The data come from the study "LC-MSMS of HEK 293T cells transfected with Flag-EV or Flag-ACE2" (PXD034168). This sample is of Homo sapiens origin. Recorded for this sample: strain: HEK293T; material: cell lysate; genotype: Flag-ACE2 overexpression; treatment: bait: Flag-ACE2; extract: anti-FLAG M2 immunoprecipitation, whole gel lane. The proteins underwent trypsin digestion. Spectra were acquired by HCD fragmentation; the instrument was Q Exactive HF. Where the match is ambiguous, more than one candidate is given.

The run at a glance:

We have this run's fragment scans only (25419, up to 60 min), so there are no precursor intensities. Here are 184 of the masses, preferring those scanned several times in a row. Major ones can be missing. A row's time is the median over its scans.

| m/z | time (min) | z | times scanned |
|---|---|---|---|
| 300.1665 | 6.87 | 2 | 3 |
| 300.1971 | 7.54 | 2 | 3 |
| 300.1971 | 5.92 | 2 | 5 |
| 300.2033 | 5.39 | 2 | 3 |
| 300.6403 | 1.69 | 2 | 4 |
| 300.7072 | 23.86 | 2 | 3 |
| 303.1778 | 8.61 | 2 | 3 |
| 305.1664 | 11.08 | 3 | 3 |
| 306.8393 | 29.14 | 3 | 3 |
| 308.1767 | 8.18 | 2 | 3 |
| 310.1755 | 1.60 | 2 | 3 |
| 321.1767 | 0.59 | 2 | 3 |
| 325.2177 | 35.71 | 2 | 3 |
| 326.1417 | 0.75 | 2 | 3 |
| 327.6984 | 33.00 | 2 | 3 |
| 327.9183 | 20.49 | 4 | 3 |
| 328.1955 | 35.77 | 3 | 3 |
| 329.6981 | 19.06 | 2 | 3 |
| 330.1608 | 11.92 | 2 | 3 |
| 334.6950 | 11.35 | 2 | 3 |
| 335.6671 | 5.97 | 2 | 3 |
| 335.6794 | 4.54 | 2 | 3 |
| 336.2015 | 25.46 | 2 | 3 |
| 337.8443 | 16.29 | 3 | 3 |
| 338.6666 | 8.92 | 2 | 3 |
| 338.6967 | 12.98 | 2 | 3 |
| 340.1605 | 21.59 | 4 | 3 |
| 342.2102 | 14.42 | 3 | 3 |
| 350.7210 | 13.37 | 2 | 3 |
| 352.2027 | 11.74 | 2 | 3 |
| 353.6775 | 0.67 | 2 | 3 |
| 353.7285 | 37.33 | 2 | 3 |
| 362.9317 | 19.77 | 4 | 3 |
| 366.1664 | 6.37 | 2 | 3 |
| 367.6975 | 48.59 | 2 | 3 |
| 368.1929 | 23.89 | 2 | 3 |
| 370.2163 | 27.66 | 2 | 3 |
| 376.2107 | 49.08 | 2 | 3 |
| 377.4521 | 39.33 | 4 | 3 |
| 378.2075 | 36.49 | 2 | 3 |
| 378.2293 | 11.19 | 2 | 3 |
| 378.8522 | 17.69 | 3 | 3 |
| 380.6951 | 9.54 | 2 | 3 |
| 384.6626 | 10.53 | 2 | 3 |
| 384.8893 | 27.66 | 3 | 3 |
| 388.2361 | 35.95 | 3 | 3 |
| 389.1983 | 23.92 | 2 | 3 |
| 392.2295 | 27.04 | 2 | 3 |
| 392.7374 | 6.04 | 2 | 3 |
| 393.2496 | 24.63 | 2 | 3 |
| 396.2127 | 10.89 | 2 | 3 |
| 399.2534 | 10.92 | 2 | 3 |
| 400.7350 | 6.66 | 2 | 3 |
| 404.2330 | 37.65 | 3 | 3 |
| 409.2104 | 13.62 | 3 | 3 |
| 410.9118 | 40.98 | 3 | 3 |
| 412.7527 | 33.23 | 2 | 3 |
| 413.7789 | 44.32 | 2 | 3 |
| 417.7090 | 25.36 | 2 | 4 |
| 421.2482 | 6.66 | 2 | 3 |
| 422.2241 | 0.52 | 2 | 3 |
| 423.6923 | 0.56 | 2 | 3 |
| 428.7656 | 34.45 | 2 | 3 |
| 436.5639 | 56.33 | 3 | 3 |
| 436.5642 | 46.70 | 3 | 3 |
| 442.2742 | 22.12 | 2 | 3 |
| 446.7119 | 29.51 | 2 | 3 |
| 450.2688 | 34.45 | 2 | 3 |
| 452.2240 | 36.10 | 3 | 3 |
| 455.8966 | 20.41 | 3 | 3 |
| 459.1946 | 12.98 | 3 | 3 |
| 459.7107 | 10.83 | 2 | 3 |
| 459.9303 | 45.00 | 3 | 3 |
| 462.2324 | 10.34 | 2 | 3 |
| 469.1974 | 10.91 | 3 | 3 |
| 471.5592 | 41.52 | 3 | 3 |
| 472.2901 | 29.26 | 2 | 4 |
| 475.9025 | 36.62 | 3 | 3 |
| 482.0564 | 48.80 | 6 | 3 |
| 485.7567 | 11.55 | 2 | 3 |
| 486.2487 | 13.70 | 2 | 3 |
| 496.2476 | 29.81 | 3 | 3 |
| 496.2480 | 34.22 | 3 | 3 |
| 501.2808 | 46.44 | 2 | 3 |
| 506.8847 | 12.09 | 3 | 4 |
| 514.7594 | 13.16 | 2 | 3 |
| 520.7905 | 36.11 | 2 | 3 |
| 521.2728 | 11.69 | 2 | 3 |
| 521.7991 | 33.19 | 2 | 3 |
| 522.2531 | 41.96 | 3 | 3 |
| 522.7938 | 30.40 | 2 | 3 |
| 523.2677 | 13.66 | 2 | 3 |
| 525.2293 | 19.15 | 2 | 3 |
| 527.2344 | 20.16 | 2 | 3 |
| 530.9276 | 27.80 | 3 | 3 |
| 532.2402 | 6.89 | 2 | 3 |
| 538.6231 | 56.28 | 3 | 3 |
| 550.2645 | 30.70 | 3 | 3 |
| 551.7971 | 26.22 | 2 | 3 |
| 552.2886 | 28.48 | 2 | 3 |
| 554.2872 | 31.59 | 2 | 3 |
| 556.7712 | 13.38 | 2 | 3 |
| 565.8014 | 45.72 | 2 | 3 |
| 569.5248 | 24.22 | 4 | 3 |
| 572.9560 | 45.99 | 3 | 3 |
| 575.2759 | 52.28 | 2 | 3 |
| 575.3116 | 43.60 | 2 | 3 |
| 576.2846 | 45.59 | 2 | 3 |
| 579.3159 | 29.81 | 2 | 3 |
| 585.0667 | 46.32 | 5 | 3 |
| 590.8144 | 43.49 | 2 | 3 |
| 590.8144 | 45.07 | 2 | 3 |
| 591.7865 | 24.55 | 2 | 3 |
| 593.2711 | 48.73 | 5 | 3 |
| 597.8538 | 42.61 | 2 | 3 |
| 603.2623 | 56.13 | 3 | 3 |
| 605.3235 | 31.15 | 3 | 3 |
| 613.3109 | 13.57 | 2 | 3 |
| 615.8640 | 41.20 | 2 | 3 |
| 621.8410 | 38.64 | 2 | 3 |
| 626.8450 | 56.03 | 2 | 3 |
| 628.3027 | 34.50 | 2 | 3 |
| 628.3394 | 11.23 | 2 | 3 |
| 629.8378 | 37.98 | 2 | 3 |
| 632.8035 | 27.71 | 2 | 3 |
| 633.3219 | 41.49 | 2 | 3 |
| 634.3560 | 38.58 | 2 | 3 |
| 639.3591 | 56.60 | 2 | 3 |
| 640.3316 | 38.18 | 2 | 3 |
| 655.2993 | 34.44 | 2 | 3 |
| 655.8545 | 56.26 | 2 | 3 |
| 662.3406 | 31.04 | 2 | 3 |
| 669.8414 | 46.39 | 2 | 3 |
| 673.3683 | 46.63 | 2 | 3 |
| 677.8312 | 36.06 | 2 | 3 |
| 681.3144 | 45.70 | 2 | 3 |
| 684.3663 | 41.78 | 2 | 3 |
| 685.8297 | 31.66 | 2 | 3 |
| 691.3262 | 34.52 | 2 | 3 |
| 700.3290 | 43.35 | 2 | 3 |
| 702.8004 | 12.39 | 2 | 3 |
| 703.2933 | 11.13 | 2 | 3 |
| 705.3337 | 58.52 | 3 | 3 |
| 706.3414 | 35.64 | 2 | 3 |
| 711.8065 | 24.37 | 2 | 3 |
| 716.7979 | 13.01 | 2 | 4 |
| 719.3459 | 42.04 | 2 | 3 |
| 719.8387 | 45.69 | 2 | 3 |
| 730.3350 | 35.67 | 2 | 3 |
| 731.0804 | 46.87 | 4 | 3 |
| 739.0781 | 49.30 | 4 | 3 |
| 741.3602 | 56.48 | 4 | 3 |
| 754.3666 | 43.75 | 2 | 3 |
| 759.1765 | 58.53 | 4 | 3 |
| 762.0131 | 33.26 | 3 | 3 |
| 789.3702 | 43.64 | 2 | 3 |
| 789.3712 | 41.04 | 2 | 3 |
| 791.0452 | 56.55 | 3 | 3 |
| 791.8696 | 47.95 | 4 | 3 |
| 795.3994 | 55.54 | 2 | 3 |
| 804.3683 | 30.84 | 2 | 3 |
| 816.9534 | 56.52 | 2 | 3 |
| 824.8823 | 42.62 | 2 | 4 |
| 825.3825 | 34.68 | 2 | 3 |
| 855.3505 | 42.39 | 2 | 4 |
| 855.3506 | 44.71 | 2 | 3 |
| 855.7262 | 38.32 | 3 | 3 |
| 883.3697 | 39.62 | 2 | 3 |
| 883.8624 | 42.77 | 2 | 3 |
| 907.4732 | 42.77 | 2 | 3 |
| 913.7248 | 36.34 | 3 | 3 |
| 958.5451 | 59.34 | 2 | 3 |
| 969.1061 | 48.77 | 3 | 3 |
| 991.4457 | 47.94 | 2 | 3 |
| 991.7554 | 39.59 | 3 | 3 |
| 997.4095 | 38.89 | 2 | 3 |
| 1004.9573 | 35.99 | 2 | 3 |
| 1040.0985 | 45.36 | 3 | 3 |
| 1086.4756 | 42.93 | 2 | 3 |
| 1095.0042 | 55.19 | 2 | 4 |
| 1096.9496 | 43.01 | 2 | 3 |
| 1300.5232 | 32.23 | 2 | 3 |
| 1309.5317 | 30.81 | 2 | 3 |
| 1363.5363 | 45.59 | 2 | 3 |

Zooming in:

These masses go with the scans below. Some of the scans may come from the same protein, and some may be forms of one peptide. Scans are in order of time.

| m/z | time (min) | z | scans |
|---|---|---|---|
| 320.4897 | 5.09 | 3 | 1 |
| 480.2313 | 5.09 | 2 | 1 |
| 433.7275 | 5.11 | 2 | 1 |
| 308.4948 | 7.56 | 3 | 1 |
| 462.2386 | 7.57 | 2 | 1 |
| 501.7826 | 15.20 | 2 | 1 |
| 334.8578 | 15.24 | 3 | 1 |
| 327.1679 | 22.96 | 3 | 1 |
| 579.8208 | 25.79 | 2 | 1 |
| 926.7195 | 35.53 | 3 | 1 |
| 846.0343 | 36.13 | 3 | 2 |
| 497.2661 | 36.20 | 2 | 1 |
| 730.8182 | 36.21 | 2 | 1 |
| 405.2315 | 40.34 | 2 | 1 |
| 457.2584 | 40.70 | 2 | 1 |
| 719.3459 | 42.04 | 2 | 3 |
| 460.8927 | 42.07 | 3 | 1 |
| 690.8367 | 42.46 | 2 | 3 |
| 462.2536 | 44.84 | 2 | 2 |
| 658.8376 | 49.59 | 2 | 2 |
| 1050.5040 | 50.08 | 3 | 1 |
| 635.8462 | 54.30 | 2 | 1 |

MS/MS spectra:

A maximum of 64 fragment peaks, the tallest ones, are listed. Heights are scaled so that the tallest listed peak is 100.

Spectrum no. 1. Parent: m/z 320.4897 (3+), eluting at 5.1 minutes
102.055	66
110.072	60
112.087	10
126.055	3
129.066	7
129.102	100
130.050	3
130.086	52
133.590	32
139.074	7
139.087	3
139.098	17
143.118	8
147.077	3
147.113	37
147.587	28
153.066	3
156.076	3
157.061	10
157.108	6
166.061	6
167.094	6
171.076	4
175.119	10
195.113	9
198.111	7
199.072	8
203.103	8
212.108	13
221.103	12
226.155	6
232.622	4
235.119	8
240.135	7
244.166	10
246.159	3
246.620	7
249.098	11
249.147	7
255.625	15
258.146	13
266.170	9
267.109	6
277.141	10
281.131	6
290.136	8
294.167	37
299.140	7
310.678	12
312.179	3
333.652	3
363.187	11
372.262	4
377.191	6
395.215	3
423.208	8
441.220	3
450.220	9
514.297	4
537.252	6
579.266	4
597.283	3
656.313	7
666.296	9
Sequence: RHESSSEK (99%)
Protein: Filaggrin (FLG, P20930), a common contaminant
Matched peaks:
ion	m/z
imm. E	102.055
imm. H	110.072
imm. R-NH3	112.087
y1-H2O	129.102
y1-NH3	130.086
b2-NH3(2+)	139.074
y1	147.113
b2(2+)	147.587
b3-H2O(2+)	203.103
b3(2+)	212.108
b4-H2O(2+)	246.620
internal HE-H2O	249.098
b4(2+)	255.625
y2-H2O	258.146
a2	266.170
internal HE	267.109
b2-NH3	277.141
b5-H2O(2+)	290.136
b2	294.167
b5(2+)	299.140
y6(2+)	333.652
y3	363.187
a3	395.215
b3	423.208
y4	450.220
y5	537.252
b5-H2O	579.266
y6	666.296

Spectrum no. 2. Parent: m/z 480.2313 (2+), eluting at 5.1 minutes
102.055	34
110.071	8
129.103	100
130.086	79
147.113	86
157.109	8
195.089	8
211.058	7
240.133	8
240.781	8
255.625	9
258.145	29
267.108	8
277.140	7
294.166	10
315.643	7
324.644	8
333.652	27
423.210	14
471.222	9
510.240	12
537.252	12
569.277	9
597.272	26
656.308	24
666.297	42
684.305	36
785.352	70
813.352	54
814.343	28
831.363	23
The same neutral mass as scan 1, in a different charge state and at about the same time. Recurring here: scan 1's b2, b3, b4(2+), y1, y5, y6 and y6(2+).
Sequence: RHESSSEK (99%)
Protein: Filaggrin (FLG, P20930), a common contaminant
Matched peaks:
ion	m/z
imm. E	102.055
imm. H	110.071
y1-H2O	129.103
y1-NH3	130.086
y1	147.113
b4(2+)	255.625
y2-H2O	258.145
internal HE	267.108
b2-NH3	277.140
b2	294.166
y6-H2O(2+)	324.644
y6(2+)	333.652
b3	423.210
parent-H2O(2+)	471.222
b4	510.240
y5	537.252
a5	569.277
b5	597.272
a6	656.308
y6	666.297
b6	684.305
y7-H2O	785.352
b7	813.352

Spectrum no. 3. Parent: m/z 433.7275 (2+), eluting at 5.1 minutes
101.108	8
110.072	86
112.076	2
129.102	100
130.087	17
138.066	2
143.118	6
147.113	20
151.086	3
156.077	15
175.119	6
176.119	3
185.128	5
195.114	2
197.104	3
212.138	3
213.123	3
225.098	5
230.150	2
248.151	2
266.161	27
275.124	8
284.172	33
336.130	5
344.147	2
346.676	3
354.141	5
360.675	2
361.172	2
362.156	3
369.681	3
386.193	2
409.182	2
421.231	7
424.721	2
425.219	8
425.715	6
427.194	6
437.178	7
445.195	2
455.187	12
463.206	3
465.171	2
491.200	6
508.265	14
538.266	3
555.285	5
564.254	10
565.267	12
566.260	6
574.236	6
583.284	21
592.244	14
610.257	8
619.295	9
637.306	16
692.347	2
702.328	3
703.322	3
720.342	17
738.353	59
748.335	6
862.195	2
Sequence: KTESHHK (99%)
Protein: Histone H2A type 1-B/E (H2AC4, P04908) (or a close relative)
Matched peaks:
ion	m/z
a1	101.108
imm. H	110.072
y1-H2O	129.102
y1-NH3	130.087
y1	147.113
internal SH-CO	197.104
b2-H2O	212.138
b2-NH3	213.123
internal SH	225.098
b2	230.150
y2-H2O	266.161
internal HH	275.124
y2	284.172
internal ESH-H2O	336.130
internal SHH-H2O	344.147
internal ESH	354.141
b6(2+)	360.675
internal SHH	362.156
y6(2+)	369.681
y3	421.231
parent-H2O(2+)	424.721
parent-NH3(2+)	425.219
internal TESH	455.187
internal ESHH	491.200
y4	508.265
a5	555.285
b5-NH3	566.260
b5	583.284
y5-H2O	619.295
y5	637.306
a6	692.347
b6-H2O	702.328
b6-NH3	703.322
b6	720.342
y6	738.353

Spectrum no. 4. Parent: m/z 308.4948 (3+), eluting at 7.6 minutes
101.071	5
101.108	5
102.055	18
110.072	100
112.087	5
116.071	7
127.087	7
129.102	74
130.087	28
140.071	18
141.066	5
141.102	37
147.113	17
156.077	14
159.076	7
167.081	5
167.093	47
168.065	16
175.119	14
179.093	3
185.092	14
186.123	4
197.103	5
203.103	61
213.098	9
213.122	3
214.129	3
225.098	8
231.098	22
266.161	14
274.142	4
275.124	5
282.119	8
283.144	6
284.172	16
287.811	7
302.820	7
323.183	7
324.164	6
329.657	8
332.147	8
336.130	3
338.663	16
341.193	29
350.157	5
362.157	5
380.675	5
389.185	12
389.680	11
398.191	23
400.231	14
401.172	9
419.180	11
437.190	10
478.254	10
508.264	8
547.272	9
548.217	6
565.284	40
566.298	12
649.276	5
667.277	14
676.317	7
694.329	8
Sequence: KTESHH(+57.02)K (45%) / KTESH(+57.02)HK (30%)
The fragments leave the site open.
Protein: Histone H2A type 1-B/E (H2AC4, P04908) (or a close relative), if the peptide is right
Matched peaks (best match):
ion	m/z
a1	101.108
imm. E	102.055
imm. H	110.072
y1-H2O	129.102
y1-NH3	130.087
y1	147.113
b2-NH3	213.122
y4-H2O(2+)	274.142
y4(2+)	283.144
parent-NH3(3+)	302.820
y2-H2O	323.183
y2-NH3	324.164
y5-H2O(2+)	338.663
y2	341.193
b6-NH3(2+)	380.675
b6(2+)	389.185
y6-NH3(2+)	389.680
y6(2+)	398.191
internal SHH(+57.02)	419.180
y3	478.254
y4-H2O	547.272
internal ESHH(+57.02)	548.217
y4	565.284
y5-H2O	676.317
y5	694.329

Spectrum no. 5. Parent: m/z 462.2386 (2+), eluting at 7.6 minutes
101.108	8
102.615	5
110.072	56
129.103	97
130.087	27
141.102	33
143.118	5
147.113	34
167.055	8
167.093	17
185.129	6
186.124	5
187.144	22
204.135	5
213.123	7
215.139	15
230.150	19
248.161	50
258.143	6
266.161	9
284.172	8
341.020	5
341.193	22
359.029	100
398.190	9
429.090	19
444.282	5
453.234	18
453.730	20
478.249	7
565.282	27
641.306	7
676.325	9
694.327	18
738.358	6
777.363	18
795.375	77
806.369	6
Against scan 3, this peptide measures about 57.02 Da heavier. Recurring here: scan 3's b2, y1 and y2. Shifted by that mass: that scan's b6 to 777.363, y3 to 478.249, y4 to 565.282, y5 to 694.327, y6 to 795.375.
Sequence: KTESH(+57.02)HK (55%) / KTESHH(+57.02)K (15%)
The fragments leave the site open.
Protein: Histone H2A type 1-B/E (H2AC4, P04908) (or a close relative), if the peptide is right
Matched peaks (best match):
ion	m/z
a1	101.108
imm. H	110.072
y1-H2O	129.103
y1-NH3	130.087
y1	147.113
b2-NH3	213.123
b2	230.150
y2-H2O	266.161
y2	284.172
y6(2+)	398.190
parent-H2O(2+)	453.234
parent-NH3(2+)	453.730
y3	478.249
y4	565.282
y5	694.327
b6	777.363
y6	795.375

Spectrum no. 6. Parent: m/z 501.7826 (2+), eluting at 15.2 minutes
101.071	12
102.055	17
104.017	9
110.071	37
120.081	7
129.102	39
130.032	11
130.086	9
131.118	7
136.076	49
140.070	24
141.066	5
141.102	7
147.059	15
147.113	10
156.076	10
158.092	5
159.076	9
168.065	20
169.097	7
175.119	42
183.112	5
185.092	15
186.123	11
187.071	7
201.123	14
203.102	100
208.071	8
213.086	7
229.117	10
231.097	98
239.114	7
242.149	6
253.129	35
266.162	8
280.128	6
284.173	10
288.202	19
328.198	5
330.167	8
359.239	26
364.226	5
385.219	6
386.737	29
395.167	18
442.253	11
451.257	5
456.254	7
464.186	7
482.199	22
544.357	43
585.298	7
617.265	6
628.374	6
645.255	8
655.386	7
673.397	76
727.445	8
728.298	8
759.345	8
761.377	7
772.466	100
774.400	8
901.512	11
Sequence: TEVEK(+57.02)AIR (75%)
Protein: Angiotensin-converting enzyme 2 (ACE2, Q9BYF1), if the peptide is right
Matched peaks:
ion	m/z
imm. E	102.055
y1-NH3	158.092
y1	175.119
internal EV-CO	201.123
a2	203.102
b2-H2O	213.086
internal EV	229.117
b2	231.097
y2	288.202
y5-H2O(2+)	328.198
b3	330.167
y3	359.239
y6(2+)	386.737
y7-H2O(2+)	442.253
y7(2+)	451.257
y4	544.357
y5-H2O	655.386
y5	673.397
y6	772.466
y7	901.512

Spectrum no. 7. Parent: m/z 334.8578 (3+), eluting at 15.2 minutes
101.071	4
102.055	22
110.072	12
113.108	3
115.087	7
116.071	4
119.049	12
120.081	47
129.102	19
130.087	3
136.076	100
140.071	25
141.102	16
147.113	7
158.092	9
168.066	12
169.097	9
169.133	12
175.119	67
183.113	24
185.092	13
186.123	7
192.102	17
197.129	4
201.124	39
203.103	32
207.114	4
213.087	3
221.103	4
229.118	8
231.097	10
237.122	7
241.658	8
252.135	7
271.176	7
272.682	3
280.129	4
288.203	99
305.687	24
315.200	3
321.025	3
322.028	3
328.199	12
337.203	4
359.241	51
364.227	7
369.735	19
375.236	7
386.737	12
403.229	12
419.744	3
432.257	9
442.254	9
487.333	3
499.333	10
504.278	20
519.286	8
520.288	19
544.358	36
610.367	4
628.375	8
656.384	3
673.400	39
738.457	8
Sequence: TEVEK(+57.02)AIR (75%)
Protein: Angiotensin-converting enzyme 2 (ACE2, Q9BYF1), if the peptide is right
Matched peaks:
ion	m/z
imm. E	102.055
y1-NH3	158.092
y1	175.119
a2	203.103
b2-H2O	213.087
b2	231.097
y2-NH3	271.176
y4(2+)	272.682
y2	288.203
y5-H2O(2+)	328.199
y5(2+)	337.203
y3	359.241
y6(2+)	386.737
y7-H2O(2+)	442.254
y4	544.358
y5	673.400

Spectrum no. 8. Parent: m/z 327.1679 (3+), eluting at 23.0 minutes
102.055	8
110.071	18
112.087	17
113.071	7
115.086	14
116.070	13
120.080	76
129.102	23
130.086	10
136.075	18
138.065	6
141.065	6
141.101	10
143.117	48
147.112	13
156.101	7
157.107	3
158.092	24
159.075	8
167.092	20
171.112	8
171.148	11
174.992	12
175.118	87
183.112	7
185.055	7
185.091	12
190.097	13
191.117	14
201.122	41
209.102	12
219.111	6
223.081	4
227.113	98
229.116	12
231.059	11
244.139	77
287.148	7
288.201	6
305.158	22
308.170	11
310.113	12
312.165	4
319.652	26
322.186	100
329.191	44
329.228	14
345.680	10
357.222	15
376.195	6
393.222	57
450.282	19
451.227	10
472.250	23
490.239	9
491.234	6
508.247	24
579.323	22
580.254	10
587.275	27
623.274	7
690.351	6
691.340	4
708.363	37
Sequence: SRIN(+0.98)DAFR (99%)
Protein: Angiotensin-converting enzyme 2 (ACE2, Q9BYF1)
Matched peaks:
ion	m/z
imm. R-NH3	112.087
imm. F	120.080
y1-H2O	157.107
y1-NH3	158.092
y1	175.118
internal AF-CO	191.117
internal IN(+0.98)-CO	201.122
internal AF	219.111
b2-NH3	227.113
internal IN(+0.98)	229.116
internal N(+0.98)D	231.059
b2	244.139
y2-NH3	305.158
y2	322.186
a3	329.228
b3	357.222
y3-NH3	376.195
y3	393.222
b4	472.250
y4-H2O	490.239
y4	508.247
b5	587.275
y5	623.274

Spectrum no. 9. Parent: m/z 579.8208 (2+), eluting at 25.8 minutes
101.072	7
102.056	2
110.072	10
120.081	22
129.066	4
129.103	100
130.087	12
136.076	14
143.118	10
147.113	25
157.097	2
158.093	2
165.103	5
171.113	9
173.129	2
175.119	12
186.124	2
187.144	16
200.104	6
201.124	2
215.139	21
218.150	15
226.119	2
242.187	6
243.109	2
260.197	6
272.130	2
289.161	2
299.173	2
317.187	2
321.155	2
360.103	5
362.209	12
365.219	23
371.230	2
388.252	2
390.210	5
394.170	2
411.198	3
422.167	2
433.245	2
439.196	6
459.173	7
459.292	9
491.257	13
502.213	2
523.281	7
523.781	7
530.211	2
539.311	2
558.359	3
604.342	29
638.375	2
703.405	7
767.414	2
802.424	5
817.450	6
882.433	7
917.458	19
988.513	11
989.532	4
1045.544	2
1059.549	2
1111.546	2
Sequence: not identified

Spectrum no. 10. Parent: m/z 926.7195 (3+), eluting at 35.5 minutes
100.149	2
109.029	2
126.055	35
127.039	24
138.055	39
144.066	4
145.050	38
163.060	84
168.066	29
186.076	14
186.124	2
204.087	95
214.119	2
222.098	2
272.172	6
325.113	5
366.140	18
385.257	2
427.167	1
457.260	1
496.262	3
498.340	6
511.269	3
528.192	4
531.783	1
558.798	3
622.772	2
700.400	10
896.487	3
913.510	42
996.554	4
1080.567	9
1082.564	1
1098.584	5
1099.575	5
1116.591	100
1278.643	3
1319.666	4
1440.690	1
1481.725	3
Sequence: N(+1864.63)VSDIIPR (90%)
Protein: Angiotensin-converting enzyme 2 (ACE2, Q9BYF1)
Matched peaks:
ion	m/z
HexNAc fragment oxonium	138.055
HexNAc fragment oxonium	144.066
HexNAc-2H2O oxonium	168.066
HexNAc-H2O oxonium	186.076
a2	186.124
HexNAc oxonium	204.087
b2	214.119
y2	272.172
HexHexNAc oxonium	366.140
y3	385.257
Y0(2+)	457.260
y4	498.340
Hex2HexNAc oxonium	528.192
Y1(2+)	558.798
y6	700.400
Y0	913.510
Y1	1116.591
Y2	1319.666
Y3	1481.725

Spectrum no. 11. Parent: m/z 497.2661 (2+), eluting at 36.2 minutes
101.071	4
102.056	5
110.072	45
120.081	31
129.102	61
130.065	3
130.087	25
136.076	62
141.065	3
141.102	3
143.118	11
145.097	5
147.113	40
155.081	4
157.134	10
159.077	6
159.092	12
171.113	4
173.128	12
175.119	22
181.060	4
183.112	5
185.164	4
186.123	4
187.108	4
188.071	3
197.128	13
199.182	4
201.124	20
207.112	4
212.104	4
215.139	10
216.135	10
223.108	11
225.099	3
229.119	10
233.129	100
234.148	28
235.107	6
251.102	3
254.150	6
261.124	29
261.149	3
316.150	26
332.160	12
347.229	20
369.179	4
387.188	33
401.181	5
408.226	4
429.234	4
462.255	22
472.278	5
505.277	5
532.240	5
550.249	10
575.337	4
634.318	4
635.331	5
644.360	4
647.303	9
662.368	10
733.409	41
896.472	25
Sequence: PYASIDISK (99%)
Protein: Angiotensin-converting enzyme 2 (ACE2, Q9BYF1)
Matched peaks:
ion	m/z
y1-H2O	129.102
y1-NH3	130.087
imm. Y	136.076
internal AS-H2O	141.065
y1	147.113
internal AS	159.077
internal SI-CO	173.128
internal SI-H2O	183.112
internal SI	201.124
internal YA-CO	207.112
y2-H2O	216.135
internal ID	229.119
a2	233.129
internal YA	235.107
b2	261.124
internal SID	316.150
b3	332.160
y3	347.229
internal ASID	387.188
b4-H2O	401.181
internal SIDI	429.234
y4	462.255
y5	575.337
y6-H2O	644.360
b6	647.303
y6	662.368
y7	733.409
y8	896.472

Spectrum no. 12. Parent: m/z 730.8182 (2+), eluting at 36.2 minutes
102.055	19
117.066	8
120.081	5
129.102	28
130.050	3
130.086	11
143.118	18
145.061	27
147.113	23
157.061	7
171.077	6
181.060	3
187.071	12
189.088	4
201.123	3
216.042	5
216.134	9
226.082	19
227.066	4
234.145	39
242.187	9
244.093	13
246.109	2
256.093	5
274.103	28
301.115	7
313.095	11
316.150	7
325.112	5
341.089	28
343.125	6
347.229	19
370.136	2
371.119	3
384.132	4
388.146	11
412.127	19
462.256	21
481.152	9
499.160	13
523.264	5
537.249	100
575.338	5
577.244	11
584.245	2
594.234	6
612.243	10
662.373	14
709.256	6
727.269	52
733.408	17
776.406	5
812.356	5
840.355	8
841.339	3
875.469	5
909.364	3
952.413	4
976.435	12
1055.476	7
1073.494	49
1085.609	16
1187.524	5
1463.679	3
Relative to scan 11, the neutral mass is about 467.10 Da heavier. The peaks in common include that scan's y1, y3, y4, y5, y6 and y7.
Sequence: SGENPY(+79.97)ASIDISK (99%)
Protein: Angiotensin-converting enzyme 2 (ACE2, Q9BYF1)
Matched peaks:
ion	m/z
imm. E	102.055
a2	117.066
y1-H2O	129.102
y1-NH3	130.086
b2	145.061
y1	147.113
internal GE	187.071
internal SI	201.123
imm. Y(ph)	216.042
y2-H2O	216.134
internal EN-H2O	226.082
y2	234.145
internal EN	244.093
a3	246.109
b3-H2O	256.093
b3	274.103
internal GEN	301.115
internal PY(+79.97)-CO	313.095
internal SID	316.150
internal PY(+79.97)	341.089
y3	347.229
b4-H2O	370.136
b4-NH3	371.119
b4	388.146
internal PY(+79.97)A	412.127
y4	462.256
internal PY(+79.97)AS	499.160
y9(2+)	537.249
y5	575.338
internal PY(+79.97)ASI	612.243
y6	662.373
internal PY(+79.97)ASID	727.269
y7	733.408
y8	976.435
y9-H2O	1055.476
y9	1073.494
y10	1187.524

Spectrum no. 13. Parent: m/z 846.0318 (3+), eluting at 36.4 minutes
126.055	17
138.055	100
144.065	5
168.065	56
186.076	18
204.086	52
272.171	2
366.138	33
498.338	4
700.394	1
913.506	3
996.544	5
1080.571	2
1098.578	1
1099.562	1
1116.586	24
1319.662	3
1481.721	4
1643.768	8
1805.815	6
Sequence: N(+1622.58)VSDIIPR (90%)
Protein: Angiotensin-converting enzyme 2 (ACE2, Q9BYF1)
Matched peaks:
ion	m/z
HexNAc fragment oxonium	138.055
HexNAc fragment oxonium	144.065
HexNAc-2H2O oxonium	168.065
HexNAc-H2O oxonium	186.076
HexNAc oxonium	204.086
y2	272.171
HexHexNAc oxonium	366.138
y4	498.338
y6	700.394
Y0	913.506
Y1	1116.586
Y2	1319.662
Y3	1481.721
Y4	1643.768
Y5	1805.815

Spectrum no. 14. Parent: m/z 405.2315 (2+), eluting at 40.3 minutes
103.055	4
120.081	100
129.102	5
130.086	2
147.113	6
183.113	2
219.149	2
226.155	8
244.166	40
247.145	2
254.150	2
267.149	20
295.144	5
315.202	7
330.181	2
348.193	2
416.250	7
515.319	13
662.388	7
Sequence: FFVTAPK (99%)
Protein: Angiotensin-converting enzyme 2 (ACE2, Q9BYF1)
Matched peaks:
ion	m/z
imm. F	120.081
y1-H2O	129.102
y1-NH3	130.086
y1	147.113
internal FV-CO	219.149
y2-H2O	226.155
y2	244.166
internal FV	247.145
a2	267.149
b2	295.144
y3	315.202
internal FVT-H2O	330.181
internal FVT	348.193
y4	416.250
y5	515.319
y6	662.388

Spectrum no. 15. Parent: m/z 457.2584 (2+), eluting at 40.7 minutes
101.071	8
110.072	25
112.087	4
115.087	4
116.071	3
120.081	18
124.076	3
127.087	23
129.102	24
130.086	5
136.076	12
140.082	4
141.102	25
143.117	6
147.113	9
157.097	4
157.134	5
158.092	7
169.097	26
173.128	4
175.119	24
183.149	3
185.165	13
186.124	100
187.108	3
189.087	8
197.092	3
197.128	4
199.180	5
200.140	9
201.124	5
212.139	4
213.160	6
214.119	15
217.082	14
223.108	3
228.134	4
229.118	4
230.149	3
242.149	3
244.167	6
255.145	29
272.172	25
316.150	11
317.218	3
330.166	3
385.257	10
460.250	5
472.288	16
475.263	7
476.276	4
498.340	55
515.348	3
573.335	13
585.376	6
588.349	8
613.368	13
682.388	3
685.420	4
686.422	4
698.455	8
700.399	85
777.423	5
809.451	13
Sequence: NVSDIIPR (99%)
Protein: Angiotensin-converting enzyme 2 (ACE2, Q9BYF1)
Matched peaks:
ion	m/z
imm. R-NH3	112.087
y1-NH3	158.092
internal VS-H2O	169.097
y1	175.119
a2	186.124
internal VS	187.108
b2-NH3	197.092
internal DI-CO	201.124
b2	214.119
internal DI	229.118
y2-NH3	255.145
y2	272.172
internal SDI	316.150
y3	385.257
y4	498.340
y5	613.368
y6-H2O	682.388
y6	700.399

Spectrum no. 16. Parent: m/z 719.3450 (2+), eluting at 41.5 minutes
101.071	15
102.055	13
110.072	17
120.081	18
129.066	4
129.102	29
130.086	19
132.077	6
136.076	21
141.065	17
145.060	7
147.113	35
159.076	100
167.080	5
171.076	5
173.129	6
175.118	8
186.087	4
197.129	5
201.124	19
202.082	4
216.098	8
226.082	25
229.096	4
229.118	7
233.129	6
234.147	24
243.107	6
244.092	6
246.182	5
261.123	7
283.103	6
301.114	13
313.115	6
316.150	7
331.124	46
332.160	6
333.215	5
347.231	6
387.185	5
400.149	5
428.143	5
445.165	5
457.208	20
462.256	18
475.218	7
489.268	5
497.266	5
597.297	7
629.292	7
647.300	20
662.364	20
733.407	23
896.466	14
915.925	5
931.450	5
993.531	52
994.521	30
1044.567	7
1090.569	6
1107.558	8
Compared with scan 12, the neutral mass is about 22.95 Da lighter. The peaks in common include scan 12's y1, y2, y3, y4, y6 and y7.
Sequence: (+57.02)-SGENPYASIDISK (65%) / SGE(+57.02)NPYASIDISK (20%)
The fragments leave the site open.
Protein: Angiotensin-converting enzyme 2 (ACE2, Q9BYF1)
Matched peaks (best match):
ion	m/z
imm. E	102.055
y1-H2O	129.102
y1-NH3	130.086
imm. Y	136.076
b1	145.060
y1	147.113
b2	202.082
y2	234.147
internal GEN-H2O	283.103
internal GEN	301.114
b3-H2O	313.115
internal SID	316.150
b3	331.124
internal PYA	332.160
y3	347.231
internal ASID	387.185
b4-NH3	428.143
b4	445.165
y4	462.256
y9(2+)	497.266
internal PYASID	647.300
y6	662.364
y7	733.407
y8	896.466
y9	993.531
y10	1107.558

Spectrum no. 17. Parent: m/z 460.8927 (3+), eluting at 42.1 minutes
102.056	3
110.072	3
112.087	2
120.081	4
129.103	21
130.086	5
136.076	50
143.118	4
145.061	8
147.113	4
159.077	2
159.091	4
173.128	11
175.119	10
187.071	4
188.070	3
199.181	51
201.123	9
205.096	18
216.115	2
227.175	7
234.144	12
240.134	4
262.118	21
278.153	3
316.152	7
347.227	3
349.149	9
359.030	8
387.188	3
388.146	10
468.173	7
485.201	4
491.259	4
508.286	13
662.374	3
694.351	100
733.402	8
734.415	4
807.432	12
Against scan 12, this peptide measures about 79.97 Da lighter. Recurring here: scan 12's b2, b4, y1, y2, y3, y6 and y7.
Sequence: SGENPYASIDISK (99%)
Protein: Angiotensin-converting enzyme 2 (ACE2, Q9BYF1)
Matched peaks:
ion	m/z
imm. E	102.056
y1-H2O	129.103
y1-NH3	130.086
imm. Y	136.076
b2	145.061
y1	147.113
y2	234.144
internal SID	316.152
y3	347.227
internal ASID	387.188
b4	388.146
b5-NH3	468.173
b5	485.201
y6	662.374
y7	733.402

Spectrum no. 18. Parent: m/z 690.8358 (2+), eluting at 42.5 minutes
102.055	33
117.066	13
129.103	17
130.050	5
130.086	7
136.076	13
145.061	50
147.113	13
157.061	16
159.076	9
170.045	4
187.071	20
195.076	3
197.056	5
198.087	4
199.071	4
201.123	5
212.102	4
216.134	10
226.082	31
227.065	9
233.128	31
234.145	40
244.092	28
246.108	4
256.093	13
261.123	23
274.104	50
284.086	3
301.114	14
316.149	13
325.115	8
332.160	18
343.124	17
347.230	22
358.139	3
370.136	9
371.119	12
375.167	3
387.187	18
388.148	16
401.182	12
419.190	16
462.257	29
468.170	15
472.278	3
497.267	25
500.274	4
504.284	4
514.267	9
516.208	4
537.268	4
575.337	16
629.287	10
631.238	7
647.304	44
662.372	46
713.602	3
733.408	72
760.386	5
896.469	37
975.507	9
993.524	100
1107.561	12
Same neutral mass as scan 17, at another charge and at about the same time. Recurring here: scan 17's b2, b4, y1, y2, y3, y6 and y7.
Sequence: SGENPYASIDISK (99%)
Protein: Angiotensin-converting enzyme 2 (ACE2, Q9BYF1)
Matched peaks:
ion	m/z
imm. E	102.055
a2	117.066
y1-H2O	129.103
y1-NH3	130.086
imm. Y	136.076
b2	145.061
y1	147.113
internal AS	159.076
internal GE	187.071
internal SI	201.123
internal NP	212.102
y2-H2O	216.134
internal EN-H2O	226.082
internal PY-CO	233.128
y2	234.145
internal EN	244.092
a3	246.108
b3-H2O	256.093
internal PY	261.123
b3	274.104
internal GEN	301.114
internal SID	316.149
internal PYA	332.160
y3	347.230
b4-H2O	370.136
b4-NH3	371.119
internal NPY	375.167
internal ASID	387.187
b4	388.148
internal PYAS	419.190
y4	462.257
b5-NH3	468.170
y9(2+)	497.267
y5	575.337
b6-NH3	631.238
internal PYASID	647.304
y6	662.372
y7	733.408
y8	896.469
y9-H2O	975.507
y9	993.524
y10	1107.561

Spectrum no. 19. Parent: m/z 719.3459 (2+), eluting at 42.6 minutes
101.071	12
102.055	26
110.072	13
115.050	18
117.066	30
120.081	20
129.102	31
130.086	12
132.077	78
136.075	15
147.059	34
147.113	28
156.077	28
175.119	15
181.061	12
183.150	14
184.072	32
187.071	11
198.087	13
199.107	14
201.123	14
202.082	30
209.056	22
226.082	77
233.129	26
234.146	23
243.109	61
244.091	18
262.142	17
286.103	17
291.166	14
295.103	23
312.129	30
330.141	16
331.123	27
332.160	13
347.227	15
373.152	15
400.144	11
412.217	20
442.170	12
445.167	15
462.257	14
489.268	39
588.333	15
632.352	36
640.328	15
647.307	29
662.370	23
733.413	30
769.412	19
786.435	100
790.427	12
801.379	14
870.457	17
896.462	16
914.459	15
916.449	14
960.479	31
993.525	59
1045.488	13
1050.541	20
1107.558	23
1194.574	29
Compared with scan 18, this peptide measures about 57.02 Da heavier. Recurring here: scan 18's y2, y3, y4, y6, y7, y8, y9 and y10. Moved by the same mass: that scan's b2 to 202.082, b3 to 331.123, b4 to 445.167.
Sequence: (+57.02)-SGENPYASIDISK (85%)
Protein: Angiotensin-converting enzyme 2 (ACE2, Q9BYF1)
Matched peaks:
ion	m/z
imm. E	102.055
a1	117.066
y1-H2O	129.102
y1-NH3	130.086
imm. Y	136.075
y1	147.113
b2-H2O	184.072
b2	202.082
y2	234.146
b3	331.123
internal PYA	332.160
y3	347.227
b4	445.167
y4	462.257
y12(2+)	647.307
y6	662.370
y7	733.413
y8	896.462
y9	993.525
y10	1107.558

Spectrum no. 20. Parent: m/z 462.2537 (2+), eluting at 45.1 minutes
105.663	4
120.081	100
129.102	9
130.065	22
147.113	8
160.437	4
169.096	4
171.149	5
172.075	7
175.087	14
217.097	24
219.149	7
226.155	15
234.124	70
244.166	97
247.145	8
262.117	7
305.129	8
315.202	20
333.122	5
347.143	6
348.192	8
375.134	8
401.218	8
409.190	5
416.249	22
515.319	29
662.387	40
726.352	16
Relative to scan 14, the neutral mass is about 114.04 Da heavier. Recurring here: that scan's y1, y2, y3, y4, y5 and y6. Shifted by that mass: scan 14's b2 to 409.190 (b3 here).
Sequence: NFFVTAPK (99%)
Protein: Angiotensin-converting enzyme 2 (ACE2, Q9BYF1)
Matched peaks:
ion	m/z
imm. F	120.081
y1-H2O	129.102
y1	147.113
internal AP	169.096
internal FV-CO	219.149
y2-H2O	226.155
a2	234.124
y2	244.166
internal FV	247.145
b2	262.117
y3	315.202
internal FVT	348.192
b3	409.190
y4	416.249
y5	515.319
y6	662.387

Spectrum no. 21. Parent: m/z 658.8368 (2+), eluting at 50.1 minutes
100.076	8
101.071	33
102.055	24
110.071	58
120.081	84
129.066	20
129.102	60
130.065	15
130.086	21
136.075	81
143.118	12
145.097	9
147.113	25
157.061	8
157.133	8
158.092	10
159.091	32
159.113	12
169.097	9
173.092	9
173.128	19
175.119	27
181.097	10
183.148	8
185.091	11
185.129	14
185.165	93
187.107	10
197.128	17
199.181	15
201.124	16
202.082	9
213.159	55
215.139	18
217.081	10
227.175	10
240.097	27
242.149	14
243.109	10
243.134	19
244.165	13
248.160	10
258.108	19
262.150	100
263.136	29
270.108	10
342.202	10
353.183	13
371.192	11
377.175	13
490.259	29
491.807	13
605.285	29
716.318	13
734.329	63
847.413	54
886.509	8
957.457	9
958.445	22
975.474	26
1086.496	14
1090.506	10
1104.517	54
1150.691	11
Sequence: VLEQLEDLDSR (99%)
Protein: DNA (cytosine-5)-methyltransferase 1 (DNMT1, P26358)
Matched peaks:
ion	m/z
imm. Q	101.071
imm. E	102.055
y1-NH3	158.092
y1	175.119
a2	185.165
b2	213.159
internal LE-CO	215.139
internal EQ-H2O	240.097
internal QL	242.149
internal LE	243.134
internal EQ	258.108
y2	262.150
b3	342.202
internal LEQ-H2O	353.183
internal LEQ	371.192
y3	377.175
y4	490.259
y5	605.285
y6-H2O	716.318
y6	734.329
y7	847.413
y8-H2O	957.457
y8-NH3	958.445
y8	975.474
y9-H2O	1086.496
y9	1104.517

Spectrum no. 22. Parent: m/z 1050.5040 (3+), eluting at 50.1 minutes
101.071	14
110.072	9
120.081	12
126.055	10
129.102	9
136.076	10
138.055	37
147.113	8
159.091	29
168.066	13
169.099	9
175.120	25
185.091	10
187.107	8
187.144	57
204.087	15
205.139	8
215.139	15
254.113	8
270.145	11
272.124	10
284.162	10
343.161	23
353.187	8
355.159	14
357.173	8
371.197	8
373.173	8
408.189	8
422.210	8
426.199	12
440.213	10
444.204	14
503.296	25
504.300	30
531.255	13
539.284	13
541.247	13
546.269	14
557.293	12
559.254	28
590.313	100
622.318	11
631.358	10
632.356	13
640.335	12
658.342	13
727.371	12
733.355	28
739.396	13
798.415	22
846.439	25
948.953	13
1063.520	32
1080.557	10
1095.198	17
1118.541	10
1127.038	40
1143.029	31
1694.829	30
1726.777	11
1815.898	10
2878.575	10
Sequence: no reliable match

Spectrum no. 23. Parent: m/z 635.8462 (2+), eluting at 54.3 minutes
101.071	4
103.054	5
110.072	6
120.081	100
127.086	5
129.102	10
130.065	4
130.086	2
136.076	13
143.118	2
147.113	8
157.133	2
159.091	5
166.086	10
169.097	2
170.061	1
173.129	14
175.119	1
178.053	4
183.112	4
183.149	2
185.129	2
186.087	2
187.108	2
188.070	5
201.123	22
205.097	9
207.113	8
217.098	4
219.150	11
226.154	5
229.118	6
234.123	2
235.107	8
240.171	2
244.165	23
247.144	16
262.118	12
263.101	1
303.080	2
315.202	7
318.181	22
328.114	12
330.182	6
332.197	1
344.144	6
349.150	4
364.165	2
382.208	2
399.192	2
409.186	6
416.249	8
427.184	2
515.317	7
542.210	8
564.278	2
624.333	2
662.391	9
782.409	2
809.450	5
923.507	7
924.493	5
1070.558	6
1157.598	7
Against scan 20, this peptide measures about 347.18 Da heavier. Recurring here: scan 20's y1, y2, y3, y4, y5 and y6.
Sequence: ISFNFFVTAPK (99%)
Protein: Angiotensin-converting enzyme 2 (ACE2, Q9BYF1)
Matched peaks:
ion	m/z
imm. F	120.081
y1-H2O	129.102
y1-NH3	130.086
y1	147.113
internal AP	169.097
a2	173.129
b2-H2O	183.112
b2	201.123
internal SF-CO	207.113
internal SF-H2O	217.098
internal FV-CO	219.150
y2-H2O	226.154
internal FN-CO	234.123
internal SF	235.107
y2	244.165
internal FV	247.144
internal FN	262.118
y3	315.202
b3-H2O	330.182
internal SFN	349.150
internal FNF	409.186
y4	416.249
y5	515.317
y6	662.391
y7	809.450
y8	923.507
y9	1070.558
y10	1157.598

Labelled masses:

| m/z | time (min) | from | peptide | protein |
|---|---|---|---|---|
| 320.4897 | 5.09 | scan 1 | RHESSSEK | FLG, a contaminant |
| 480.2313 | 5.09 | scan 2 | RHESSSEK | FLG, a contaminant |
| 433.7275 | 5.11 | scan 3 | KTESHHK | H2AC4 (or a close relative) |
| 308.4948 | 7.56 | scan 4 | KTESHH(+57.02)K (only a guess) | H2AC4 (or a close relative), if the peptide is right |
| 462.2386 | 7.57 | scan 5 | KTESH(+57.02)HK (uncertain) | H2AC4 (or a close relative), if the peptide is right |
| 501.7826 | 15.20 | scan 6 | TEVEK(+57.02)AIR (uncertain) | ACE2, if the peptide is right |
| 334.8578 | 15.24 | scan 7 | TEVEK(+57.02)AIR (uncertain) | ACE2, if the peptide is right |
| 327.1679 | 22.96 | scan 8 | SRIN(+0.98)DAFR | ACE2 |
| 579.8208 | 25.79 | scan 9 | no label | - |
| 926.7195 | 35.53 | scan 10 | N(+1864.63)VSDIIPR | ACE2 |
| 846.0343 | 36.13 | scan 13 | N(+1622.58)VSDIIPR | ACE2 |
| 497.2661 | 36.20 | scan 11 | PYASIDISK | ACE2 |
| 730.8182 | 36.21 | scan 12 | SGENPY(+79.97)ASIDISK | ACE2 |
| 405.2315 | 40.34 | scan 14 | FFVTAPK | ACE2 |
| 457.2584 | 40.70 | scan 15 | NVSDIIPR | ACE2 |
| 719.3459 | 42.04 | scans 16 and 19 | (+57.02)-SGENPYASIDISK | ACE2 |
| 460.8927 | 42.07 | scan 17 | SGENPYASIDISK | ACE2 |
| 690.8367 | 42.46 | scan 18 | SGENPYASIDISK | ACE2 |
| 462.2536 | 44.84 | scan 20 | NFFVTAPK | ACE2 |
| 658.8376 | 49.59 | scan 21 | VLEQLEDLDSR | DNMT1 |
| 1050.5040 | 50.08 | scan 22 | no label | - |
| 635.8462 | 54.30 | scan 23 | ISFNFFVTAPK | ACE2 |

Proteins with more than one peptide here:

- Scans 8, 10, 11, 12, 13, 14, 15, 16, 17, 18, 19, 20 and 23: 7 peptides of Angiotensin-converting enzyme 2 (ACE2, Q9BYF1). These scans cover residues 679-697, 709-716 and 776-788 of its 805 residues. Scans 6 and 7 may belong here too.